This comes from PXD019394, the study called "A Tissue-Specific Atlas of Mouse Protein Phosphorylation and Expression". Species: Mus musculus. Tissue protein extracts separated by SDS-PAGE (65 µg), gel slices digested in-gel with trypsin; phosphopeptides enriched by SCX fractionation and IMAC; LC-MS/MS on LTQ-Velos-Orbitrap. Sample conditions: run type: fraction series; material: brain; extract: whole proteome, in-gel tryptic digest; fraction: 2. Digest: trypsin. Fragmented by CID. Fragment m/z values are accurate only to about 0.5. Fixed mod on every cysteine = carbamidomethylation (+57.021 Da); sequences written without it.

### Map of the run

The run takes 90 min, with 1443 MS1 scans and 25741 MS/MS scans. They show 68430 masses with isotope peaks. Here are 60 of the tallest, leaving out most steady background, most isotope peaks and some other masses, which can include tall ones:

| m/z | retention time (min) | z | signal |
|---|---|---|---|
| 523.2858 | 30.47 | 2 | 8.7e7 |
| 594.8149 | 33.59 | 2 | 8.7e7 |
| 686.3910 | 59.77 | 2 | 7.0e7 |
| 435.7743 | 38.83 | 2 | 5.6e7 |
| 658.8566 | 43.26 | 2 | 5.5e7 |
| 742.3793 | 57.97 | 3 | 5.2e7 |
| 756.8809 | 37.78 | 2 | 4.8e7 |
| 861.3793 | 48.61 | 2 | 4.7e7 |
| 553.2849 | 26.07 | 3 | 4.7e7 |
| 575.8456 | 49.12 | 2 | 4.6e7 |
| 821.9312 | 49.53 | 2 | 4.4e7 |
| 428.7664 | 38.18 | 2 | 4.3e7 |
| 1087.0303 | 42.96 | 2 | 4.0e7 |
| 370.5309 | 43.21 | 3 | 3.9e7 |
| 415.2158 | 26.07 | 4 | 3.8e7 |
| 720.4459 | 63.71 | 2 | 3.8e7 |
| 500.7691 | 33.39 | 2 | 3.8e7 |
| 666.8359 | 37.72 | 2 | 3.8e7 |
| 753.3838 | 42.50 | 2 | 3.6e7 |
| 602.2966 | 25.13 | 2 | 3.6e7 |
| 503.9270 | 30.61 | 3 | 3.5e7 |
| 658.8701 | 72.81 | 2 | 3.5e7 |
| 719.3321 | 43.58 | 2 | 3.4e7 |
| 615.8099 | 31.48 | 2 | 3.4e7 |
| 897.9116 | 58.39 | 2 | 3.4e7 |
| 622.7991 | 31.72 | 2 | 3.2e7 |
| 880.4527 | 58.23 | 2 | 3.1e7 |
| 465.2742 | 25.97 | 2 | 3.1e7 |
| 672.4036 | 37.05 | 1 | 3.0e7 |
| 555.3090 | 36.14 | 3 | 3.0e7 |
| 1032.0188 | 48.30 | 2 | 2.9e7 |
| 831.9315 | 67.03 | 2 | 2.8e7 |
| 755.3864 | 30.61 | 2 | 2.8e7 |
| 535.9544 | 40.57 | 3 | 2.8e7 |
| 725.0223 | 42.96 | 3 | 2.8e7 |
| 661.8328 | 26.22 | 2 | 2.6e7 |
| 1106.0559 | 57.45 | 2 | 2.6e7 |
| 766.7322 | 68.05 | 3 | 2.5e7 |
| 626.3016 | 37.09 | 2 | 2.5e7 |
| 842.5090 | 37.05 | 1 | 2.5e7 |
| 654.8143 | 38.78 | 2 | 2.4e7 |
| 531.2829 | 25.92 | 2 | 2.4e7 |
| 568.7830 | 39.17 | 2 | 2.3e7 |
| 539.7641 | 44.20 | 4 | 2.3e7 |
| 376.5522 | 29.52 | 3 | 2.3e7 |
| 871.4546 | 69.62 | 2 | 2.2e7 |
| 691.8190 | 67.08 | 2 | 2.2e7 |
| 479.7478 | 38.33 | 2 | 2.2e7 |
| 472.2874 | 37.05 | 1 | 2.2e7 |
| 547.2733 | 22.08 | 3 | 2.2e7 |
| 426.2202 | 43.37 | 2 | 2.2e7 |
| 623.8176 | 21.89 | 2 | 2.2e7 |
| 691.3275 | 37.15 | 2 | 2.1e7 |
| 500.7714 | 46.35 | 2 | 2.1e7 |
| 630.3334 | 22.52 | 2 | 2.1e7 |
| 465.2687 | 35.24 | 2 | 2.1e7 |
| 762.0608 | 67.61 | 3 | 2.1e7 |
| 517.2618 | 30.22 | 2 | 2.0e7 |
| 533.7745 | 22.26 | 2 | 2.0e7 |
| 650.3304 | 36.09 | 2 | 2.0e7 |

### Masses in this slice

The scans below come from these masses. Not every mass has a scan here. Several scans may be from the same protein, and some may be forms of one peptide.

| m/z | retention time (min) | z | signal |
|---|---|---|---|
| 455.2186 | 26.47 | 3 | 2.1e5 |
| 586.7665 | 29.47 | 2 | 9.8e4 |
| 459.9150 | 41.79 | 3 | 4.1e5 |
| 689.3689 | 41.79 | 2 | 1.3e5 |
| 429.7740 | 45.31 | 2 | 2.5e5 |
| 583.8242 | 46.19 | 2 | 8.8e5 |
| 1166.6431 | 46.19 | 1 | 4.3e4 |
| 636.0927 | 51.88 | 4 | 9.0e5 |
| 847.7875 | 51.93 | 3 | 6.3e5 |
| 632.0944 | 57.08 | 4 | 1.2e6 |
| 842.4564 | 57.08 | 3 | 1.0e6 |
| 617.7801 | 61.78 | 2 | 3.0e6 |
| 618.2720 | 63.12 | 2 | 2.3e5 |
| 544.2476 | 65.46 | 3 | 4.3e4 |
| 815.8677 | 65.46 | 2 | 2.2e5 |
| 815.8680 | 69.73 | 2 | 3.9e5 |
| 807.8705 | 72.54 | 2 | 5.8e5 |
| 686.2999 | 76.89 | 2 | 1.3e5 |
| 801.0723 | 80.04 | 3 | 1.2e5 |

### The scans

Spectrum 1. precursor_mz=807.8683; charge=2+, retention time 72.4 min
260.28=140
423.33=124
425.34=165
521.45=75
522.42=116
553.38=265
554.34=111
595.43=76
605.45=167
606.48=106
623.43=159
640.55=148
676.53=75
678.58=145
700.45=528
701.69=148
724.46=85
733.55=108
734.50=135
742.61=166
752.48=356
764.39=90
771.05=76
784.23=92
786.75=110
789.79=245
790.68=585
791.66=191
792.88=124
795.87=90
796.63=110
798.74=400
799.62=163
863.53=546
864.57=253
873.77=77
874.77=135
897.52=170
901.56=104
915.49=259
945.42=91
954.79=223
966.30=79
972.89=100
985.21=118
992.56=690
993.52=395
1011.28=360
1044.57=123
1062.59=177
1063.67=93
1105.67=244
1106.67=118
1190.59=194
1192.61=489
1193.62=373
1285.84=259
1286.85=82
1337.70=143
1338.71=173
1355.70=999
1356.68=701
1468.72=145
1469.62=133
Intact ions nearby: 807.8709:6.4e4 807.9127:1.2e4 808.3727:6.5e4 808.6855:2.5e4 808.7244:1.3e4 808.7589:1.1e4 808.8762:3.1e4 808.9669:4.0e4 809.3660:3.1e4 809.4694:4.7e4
Peptide call: MQYSLEYFQFMK (99%)
Labelled peaks:
  260.28 b2 or y2-H2O
  423.33 b3
  425.34 y3
  553.38 y4
  554.34 y4+i
  595.43 a5
  605.45 b5-H2O
  623.43 b5
  678.58 y10^2
  700.45 y5
  724.46 a6
  733.55 y11-H2O^2
  734.50 b6-H2O
  742.61 y11^2
  752.48 b6
  798.74 p-H2O^2
  863.53 y6
  864.57 y6+i
  897.52 b7-H2O
  915.49 b7
  992.56 y7
  993.52 y7+i
  1044.57 b8-H2O
  1062.59 b8
  1063.67 b8+i
  1105.67 y8
  1106.67 y8+i
  1190.59 b9
  1192.61 y9
  1193.62 y9+i
  1337.70 b10
  1338.71 y10-NH3
  1355.70 y10
  1356.68 y10+i
  1468.72 b11
  1469.62 b11+i

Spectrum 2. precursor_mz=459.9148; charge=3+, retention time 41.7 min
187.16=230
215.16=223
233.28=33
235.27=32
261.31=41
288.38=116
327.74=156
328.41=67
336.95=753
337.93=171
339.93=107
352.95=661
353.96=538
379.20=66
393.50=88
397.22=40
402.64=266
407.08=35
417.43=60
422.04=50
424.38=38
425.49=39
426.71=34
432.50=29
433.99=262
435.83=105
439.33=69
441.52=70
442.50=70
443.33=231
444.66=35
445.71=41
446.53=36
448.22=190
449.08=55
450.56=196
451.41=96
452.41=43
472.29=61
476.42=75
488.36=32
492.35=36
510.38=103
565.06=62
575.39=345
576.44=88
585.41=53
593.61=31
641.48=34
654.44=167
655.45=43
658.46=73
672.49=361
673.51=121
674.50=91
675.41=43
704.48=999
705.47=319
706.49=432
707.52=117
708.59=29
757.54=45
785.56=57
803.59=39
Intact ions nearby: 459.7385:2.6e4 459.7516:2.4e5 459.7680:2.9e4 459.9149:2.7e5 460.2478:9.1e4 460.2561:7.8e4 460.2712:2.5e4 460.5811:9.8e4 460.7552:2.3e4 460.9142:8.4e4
Peptide call: PHQIVMPSAIER (98%)
Labelled peaks:
  235.27 b2
  288.38 b5^2 or y5^2
  327.74 y6-H2O^2
  336.95 y6^2
  393.50 b7-H2O^2 or y7-H2O^2
  402.64 b7^2 or y7^2
  417.43 y3
  476.42 b4
  488.36 y4
  575.39 y5 or b5
  654.44 y6-H2O
  655.45 y6-H2O+i
  672.49 y6
  673.51 y6+i
  706.49 b6
  707.52 b6+i

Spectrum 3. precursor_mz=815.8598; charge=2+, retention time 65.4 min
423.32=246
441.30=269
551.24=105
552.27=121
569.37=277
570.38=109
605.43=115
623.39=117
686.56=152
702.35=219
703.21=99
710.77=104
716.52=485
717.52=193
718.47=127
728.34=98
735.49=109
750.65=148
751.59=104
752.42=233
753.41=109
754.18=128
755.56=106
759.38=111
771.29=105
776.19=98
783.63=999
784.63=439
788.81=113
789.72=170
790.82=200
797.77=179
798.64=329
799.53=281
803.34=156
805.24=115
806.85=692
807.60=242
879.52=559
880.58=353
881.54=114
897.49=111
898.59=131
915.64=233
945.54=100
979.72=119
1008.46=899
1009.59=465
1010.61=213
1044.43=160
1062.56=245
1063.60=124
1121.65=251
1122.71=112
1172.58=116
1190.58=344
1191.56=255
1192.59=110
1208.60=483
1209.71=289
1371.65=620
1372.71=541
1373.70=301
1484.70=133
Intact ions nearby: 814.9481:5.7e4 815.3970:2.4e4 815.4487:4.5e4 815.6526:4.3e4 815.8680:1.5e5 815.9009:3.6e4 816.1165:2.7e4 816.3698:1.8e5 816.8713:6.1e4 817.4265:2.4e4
Against scan 1, this peptide measures about 15.98 Da heavier. Recurring here: that scan's b5, b6, b8 and b9. Shifted by that mass: scan 1's b11 to 1484.70, y3 to 441.30, y4 to 569.37, y5 to 716.52, y6 to 879.52.
Peptide call: MQYSLEYFQFM(+15.99)K (90%)
Labelled peaks:
  423.32 b3 or y3-H2O
  441.30 y3
  569.37 y4
  570.38 y4+i
  623.39 b5
  686.56 y10^2
  716.52 y5
  717.52 y5+i
  735.49 b6-NH3
  750.65 y11^2
  752.42 b6
  753.41 b6+i
  806.85 p-H2O^2
  879.52 y6
  880.58 y6+i
  897.49 b7-H2O
  1008.46 y7
  1009.59 y7+i
  1062.56 b8
  1063.60 b8+i
  1121.65 y8
  1122.71 y8+i
  1172.58 b9-H2O
  1190.58 b9
  1191.56 b9+i
  1208.60 y9
  1209.71 y9+i
  1371.65 y10
  1372.71 y10+i
  1484.70 b11

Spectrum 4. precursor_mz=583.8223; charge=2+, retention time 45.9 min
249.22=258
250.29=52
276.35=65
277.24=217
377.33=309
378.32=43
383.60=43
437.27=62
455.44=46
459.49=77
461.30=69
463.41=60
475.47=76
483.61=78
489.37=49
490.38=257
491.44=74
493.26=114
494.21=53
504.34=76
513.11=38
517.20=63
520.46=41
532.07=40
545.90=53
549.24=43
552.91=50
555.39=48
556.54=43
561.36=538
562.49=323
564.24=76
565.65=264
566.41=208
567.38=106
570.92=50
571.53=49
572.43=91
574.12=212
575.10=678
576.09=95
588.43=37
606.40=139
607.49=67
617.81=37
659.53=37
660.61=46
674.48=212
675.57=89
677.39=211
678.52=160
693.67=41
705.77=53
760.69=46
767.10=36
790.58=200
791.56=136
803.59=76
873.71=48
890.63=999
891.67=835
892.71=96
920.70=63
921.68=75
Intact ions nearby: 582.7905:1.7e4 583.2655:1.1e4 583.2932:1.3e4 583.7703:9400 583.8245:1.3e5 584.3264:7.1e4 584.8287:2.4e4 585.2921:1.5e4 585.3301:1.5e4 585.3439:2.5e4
Peptide call: YISEIAITTR (99%)
Labelled peaks:
  249.22 a2
  276.35 y2
  277.24 b2
  377.33 y3
  378.32 y3+i
  490.38 y4
  491.44 y4+i
  493.26 b4
  561.36 y5
  575.10 p-H2O^2
  588.43 b5-H2O
  606.40 b5
  607.49 b5+i
  674.48 y6
  675.57 y6+i
  677.39 b6
  790.58 b7
  803.59 y7
  890.63 y8

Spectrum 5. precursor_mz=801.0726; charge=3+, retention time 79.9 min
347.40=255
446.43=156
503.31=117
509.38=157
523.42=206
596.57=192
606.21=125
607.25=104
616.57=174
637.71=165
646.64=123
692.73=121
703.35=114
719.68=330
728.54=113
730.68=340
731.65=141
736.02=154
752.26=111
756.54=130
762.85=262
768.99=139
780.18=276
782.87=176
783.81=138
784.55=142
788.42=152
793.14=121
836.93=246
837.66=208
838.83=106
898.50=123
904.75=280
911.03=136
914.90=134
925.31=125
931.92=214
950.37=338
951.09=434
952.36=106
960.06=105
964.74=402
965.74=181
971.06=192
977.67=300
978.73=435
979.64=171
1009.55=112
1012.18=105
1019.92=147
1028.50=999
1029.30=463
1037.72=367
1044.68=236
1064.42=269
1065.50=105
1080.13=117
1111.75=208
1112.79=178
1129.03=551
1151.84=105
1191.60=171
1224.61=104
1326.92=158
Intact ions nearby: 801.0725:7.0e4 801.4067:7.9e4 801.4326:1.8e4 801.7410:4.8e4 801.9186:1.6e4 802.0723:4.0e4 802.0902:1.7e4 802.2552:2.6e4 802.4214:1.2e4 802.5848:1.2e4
Peptide call: HLQQYFNLFVM(+15.99)YANLGVAEK (99%)
Labelled peaks:
  347.40 y3
  446.43 y4
  596.57 b9^2
  606.21 y11^2
  616.57 y6
  719.68 b11^2
  730.68 y7
  731.65 y7+i
  736.02 y13^2
  793.14 y14^2
  950.37 b15^2
  964.74 y9
  965.74 y9+i
  978.73 b16^2
  1012.18 y17^2
  1028.50 b17^2
  1044.68 b8
  1111.75 y10
  1112.79 y10+i

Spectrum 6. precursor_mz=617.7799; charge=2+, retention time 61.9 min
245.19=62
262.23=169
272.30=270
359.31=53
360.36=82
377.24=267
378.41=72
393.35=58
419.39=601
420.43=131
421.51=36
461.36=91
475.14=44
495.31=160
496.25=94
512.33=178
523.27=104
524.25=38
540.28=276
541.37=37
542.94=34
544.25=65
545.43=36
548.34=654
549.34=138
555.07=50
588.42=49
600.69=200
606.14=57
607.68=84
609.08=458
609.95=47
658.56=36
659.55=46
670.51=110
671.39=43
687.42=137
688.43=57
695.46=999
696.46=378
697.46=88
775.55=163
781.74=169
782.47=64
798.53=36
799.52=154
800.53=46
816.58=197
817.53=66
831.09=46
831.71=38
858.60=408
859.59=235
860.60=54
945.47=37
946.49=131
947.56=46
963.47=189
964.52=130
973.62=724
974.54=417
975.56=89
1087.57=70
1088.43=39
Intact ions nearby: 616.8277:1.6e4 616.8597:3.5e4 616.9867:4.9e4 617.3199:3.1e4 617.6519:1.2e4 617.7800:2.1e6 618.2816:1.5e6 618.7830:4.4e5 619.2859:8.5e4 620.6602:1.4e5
Peptide call: FNDYFEFPR (99%)
Labelled peaks:
  245.19 b2-NH3
  262.23 b2
  272.30 y2
  359.31 b3-H2O
  360.36 b3-NH3
  377.24 b3
  378.41 b3+i
  419.39 y3
  420.43 y3+i
  512.33 a4
  523.27 b4-NH3
  524.25 b4-NH3+i
  540.28 b4
  541.37 b4+i
  548.34 y4
  549.34 y4+i
  609.08 p-H2O^2
  687.42 b5
  688.43 b5+i
  695.46 y5
  696.46 y5+i
  798.53 b6-H2O
  858.60 y6
  859.59 y6+i
  945.47 b7-H2O
  946.49 b7-NH3
  947.56 b7-NH3+i
  963.47 b7
  964.52 b7+i
  973.62 y7
  974.54 y7+i
  1087.57 y8
  1088.43 y8+i

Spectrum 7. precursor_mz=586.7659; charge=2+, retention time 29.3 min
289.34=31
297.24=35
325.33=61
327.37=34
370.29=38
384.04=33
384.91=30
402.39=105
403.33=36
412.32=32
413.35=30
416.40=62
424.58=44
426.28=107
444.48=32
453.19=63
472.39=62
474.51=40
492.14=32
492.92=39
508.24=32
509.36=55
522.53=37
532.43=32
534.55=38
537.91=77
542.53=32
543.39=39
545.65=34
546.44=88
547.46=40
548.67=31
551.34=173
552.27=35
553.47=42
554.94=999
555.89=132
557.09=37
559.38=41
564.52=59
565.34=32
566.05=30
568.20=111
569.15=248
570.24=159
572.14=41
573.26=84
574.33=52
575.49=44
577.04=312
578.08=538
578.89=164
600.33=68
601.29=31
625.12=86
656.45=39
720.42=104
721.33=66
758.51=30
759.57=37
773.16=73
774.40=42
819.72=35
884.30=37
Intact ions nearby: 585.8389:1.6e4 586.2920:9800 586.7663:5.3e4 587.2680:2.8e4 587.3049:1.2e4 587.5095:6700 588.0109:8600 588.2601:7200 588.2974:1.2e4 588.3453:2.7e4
Peptide call: (-17.03)-QNVQFM(+15.99)HNR (98%)
Labelled peaks:
  289.34 y2
  297.24 a3
  426.28 y3
  453.19 b4
  573.26 y4
  578.08 p-H2O^2
  600.33 b5
  601.29 b5+i
  720.42 y5

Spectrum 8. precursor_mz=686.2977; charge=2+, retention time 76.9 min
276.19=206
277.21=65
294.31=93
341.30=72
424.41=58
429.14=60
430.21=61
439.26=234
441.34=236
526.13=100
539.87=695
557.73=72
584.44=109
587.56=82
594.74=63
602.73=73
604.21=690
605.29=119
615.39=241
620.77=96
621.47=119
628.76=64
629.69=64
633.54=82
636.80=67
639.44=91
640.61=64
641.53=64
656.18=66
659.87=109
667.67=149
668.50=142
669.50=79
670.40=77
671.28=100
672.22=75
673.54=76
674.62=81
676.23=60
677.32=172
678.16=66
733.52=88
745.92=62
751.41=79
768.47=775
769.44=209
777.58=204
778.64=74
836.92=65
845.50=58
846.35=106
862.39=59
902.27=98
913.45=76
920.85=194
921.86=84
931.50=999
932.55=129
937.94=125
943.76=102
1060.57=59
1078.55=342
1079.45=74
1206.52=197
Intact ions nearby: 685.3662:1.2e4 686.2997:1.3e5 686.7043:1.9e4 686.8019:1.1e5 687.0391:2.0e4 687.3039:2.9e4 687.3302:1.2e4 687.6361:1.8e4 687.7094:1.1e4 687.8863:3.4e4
Peptide call: M(+15.99)QYSLEYFQF (99%)
Labelled peaks:
  276.19 b2
  294.31 y2
  439.26 b3
  441.34 y3
  604.21 y4
  605.29 y4+i
  639.44 b5
  677.32 p-H2O^2
  733.52 y5
  751.41 b6-NH3
  768.47 b6
  769.44 b6+i
  846.35 y6
  913.45 b7-H2O
  931.50 b7
  932.55 b7+i
  1060.57 b8-H2O
  1078.55 b8
  1079.45 b8+i
  1206.52 b9

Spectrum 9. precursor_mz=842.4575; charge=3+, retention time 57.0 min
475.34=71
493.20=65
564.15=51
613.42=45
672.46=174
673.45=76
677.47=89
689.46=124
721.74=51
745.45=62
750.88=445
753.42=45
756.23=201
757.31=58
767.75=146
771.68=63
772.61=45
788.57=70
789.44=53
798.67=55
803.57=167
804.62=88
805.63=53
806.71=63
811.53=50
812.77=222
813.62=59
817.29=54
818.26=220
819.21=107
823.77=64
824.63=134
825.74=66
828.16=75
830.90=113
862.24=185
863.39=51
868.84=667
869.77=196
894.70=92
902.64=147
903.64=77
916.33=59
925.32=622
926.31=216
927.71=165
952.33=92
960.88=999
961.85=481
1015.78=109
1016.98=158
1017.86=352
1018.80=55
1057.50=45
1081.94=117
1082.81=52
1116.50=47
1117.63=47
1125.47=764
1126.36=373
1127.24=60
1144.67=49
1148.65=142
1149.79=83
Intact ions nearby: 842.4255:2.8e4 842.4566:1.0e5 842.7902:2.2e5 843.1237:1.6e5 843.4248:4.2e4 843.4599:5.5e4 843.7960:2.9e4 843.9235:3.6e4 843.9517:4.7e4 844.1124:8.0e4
Peptide call: YISEIAITTRPHQIVMPSAIER (99%)
Labelled peaks:
  475.34 b4-H2O
  493.20 b4
  672.46 y6
  673.45 y6+i
  677.47 b6
  689.46 y12^2
  750.88 y20^3
  756.23 b13^2
  767.75 y13^2
  803.57 y7
  804.62 y7+i
  812.77 b14^2
  818.26 y14^2
  862.24 b15^2
  868.84 y15^2
  902.64 y8
  903.64 y8+i
  925.32 y16^2
  927.71 b16^2
  960.88 y17^2
  1015.78 y9
  1016.98 y18^2
  1081.94 y19^2
  1125.47 y20^2
  1148.65 b10
  1149.79 b10+i

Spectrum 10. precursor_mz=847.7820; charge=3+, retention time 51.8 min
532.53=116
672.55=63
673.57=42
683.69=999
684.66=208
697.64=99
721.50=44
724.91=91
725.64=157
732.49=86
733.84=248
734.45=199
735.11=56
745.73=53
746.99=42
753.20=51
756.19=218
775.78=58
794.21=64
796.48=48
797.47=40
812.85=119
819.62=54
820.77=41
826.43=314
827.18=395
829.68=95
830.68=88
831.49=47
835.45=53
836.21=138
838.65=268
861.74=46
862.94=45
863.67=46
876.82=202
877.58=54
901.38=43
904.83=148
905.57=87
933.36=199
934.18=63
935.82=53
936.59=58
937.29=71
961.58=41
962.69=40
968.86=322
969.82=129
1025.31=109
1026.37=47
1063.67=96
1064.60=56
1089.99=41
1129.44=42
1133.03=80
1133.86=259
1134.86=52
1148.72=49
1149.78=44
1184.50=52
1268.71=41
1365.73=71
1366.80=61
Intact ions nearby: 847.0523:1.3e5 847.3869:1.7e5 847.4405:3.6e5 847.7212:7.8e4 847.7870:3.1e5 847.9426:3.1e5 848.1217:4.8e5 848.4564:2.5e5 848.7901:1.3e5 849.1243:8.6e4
Relative to scan 9, this peptide measures about 15.97 Da heavier. The peaks in common include that scan's b10, b13^2, b14^2 and y6. Shifted by that mass, divided by the ion's charge: scan 9's y12^2 to 697.64, y14^2 to 826.43, y15^2 to 876.82, y16^2 to 933.36, y17^2 to 968.86.
Peptide call: YISEIAITTRPHQIVM(+15.99)PSAIER (90%)
Labelled peaks:
  672.55 y6
  683.69 y18^3 or b12-NH3^2
  697.64 y12^2
  756.19 b13^2
  812.85 b14^2
  826.43 y14^2
  876.82 y15^2
  933.36 y16^2
  968.86 y17^2
  1025.31 y18^2
  1133.03 y20^2
  1148.72 b10
  1149.78 b10+i

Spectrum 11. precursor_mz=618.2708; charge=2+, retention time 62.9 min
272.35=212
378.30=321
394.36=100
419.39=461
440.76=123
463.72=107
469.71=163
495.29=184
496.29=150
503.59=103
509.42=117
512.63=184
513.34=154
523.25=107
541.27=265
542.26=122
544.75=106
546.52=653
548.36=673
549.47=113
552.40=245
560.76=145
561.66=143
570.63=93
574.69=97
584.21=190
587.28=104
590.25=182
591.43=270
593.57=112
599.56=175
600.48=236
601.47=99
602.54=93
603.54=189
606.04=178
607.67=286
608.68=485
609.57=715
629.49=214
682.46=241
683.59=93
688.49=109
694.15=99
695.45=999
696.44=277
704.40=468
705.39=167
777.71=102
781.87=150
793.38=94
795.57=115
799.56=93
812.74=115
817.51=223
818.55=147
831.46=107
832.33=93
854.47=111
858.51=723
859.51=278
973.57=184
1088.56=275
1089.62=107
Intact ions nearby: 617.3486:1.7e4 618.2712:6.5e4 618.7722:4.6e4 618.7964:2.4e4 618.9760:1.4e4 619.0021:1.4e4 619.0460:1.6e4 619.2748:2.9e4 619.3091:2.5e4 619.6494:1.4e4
Relative to scan 6, the neutral mass is about 0.98 Da heavier. Shared peaks include that scan's y2, y3, y4, y5, y6 and y7.
Peptide call: FN(+0.98)DYFEFPR (99%)
Labelled peaks:
  272.35 y2
  378.30 b3
  419.39 y3
  523.25 b4-H2O
  541.27 b4
  542.26 b4+i
  548.36 y4
  549.47 y4+i
  609.57 p-H2O^2
  688.49 b5
  695.45 y5
  696.44 y5+i
  817.51 b6
  818.55 b6+i
  858.51 y6
  859.51 y6+i
  973.57 y7
  1088.56 y8
  1089.62 y8+i

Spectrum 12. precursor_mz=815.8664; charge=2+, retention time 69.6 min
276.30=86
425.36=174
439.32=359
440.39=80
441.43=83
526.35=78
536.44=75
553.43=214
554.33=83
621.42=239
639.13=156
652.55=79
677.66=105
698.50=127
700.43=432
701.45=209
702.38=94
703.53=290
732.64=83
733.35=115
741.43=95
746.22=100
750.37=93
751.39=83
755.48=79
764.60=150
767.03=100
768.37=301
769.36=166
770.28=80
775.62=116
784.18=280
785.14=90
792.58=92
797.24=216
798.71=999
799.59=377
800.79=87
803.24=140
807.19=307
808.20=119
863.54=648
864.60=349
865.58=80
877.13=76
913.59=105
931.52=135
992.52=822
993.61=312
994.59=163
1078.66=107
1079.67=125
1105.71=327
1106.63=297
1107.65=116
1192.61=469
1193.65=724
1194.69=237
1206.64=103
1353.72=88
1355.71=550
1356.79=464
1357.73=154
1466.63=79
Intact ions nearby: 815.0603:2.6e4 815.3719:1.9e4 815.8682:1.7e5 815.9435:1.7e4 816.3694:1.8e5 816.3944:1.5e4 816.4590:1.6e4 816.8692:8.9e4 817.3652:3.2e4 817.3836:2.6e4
Against scan 1, the neutral mass is about 16.00 Da heavier. Shared peaks include scan 1's y3, y4, y5, y6, y7, y8, y9 and y10. Moved by the same mass: that scan's b3 to 439.32, b6 to 768.37, b7 to 931.52, b8 to 1078.66, b9 to 1206.64.
Peptide call: M(+15.99)QYSLEYFQFMK (99%)
Labelled peaks:
  276.30 b2
  425.36 y3
  439.32 b3
  440.39 b3+i
  526.35 b4
  536.44 y4-NH3
  553.43 y4
  554.33 y4+i
  621.42 b5-H2O
  700.43 y5
  701.45 y5+i
  750.37 b6-H2O
  768.37 b6
  769.36 b6+i
  807.19 p-H2O^2
  863.54 y6
  864.60 y6+i
  931.52 b7
  992.52 y7
  993.61 y7+i
  1078.66 b8
  1105.71 y8
  1192.61 y9
  1206.64 b9
  1353.72 b10
  1355.71 y10
  1356.79 y10+i
  1466.63 b11-H2O

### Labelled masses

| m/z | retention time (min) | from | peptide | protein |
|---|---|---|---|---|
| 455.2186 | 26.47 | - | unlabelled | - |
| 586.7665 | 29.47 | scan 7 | (-17.03)-QNVQFM(+15.99)HNR | Usp9x |
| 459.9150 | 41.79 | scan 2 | PHQIVMPSAIER | Usp9x |
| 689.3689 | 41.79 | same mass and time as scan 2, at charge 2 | PHQIVMPSAIER | Usp9x |
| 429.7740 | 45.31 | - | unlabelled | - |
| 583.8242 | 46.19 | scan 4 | YISEIAITTR | Usp9x |
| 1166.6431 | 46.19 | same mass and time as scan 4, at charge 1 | YISEIAITTR | Usp9x |
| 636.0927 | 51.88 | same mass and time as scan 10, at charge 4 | YISEIAITTRPHQIVM(+15.99)PSAIER | Usp9x |
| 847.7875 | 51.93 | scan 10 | YISEIAITTRPHQIVM(+15.99)PSAIER | Usp9x |
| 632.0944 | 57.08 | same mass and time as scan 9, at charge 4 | YISEIAITTRPHQIVMPSAIER | Usp9x |
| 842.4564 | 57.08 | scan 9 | YISEIAITTRPHQIVMPSAIER | Usp9x |
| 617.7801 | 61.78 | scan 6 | FNDYFEFPR | Usp9x (or a close relative) |
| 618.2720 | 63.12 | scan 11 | FN(+0.98)DYFEFPR | Usp9x (or a close relative) |
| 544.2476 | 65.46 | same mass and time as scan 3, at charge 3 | MQYSLEYFQFM(+15.99)K | Usp9x |
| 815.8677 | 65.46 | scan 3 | MQYSLEYFQFM(+15.99)K | Usp9x |
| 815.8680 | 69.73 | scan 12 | M(+15.99)QYSLEYFQFMK | Usp9x |
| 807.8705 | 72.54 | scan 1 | MQYSLEYFQFMK | Usp9x |
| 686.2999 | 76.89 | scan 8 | M(+15.99)QYSLEYFQF | Usp9x |
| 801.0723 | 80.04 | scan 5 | HLQQYFNLFVM(+15.99)YANLGVAEK | Usp9x |

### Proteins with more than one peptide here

- Scans 1, 2, 3, 4, 5, 6, 7, 8, 9, 10, 11 and 12: 8 peptides of Ubiquitin carboxyl-terminal hydrolase 9X (Usp9x, P70398). These scans cover residues 1812-1820, 1968-1989, 1994-2014 and 2174-2193 of its 2559 residues. 1 of the peptides could also come from a close relative.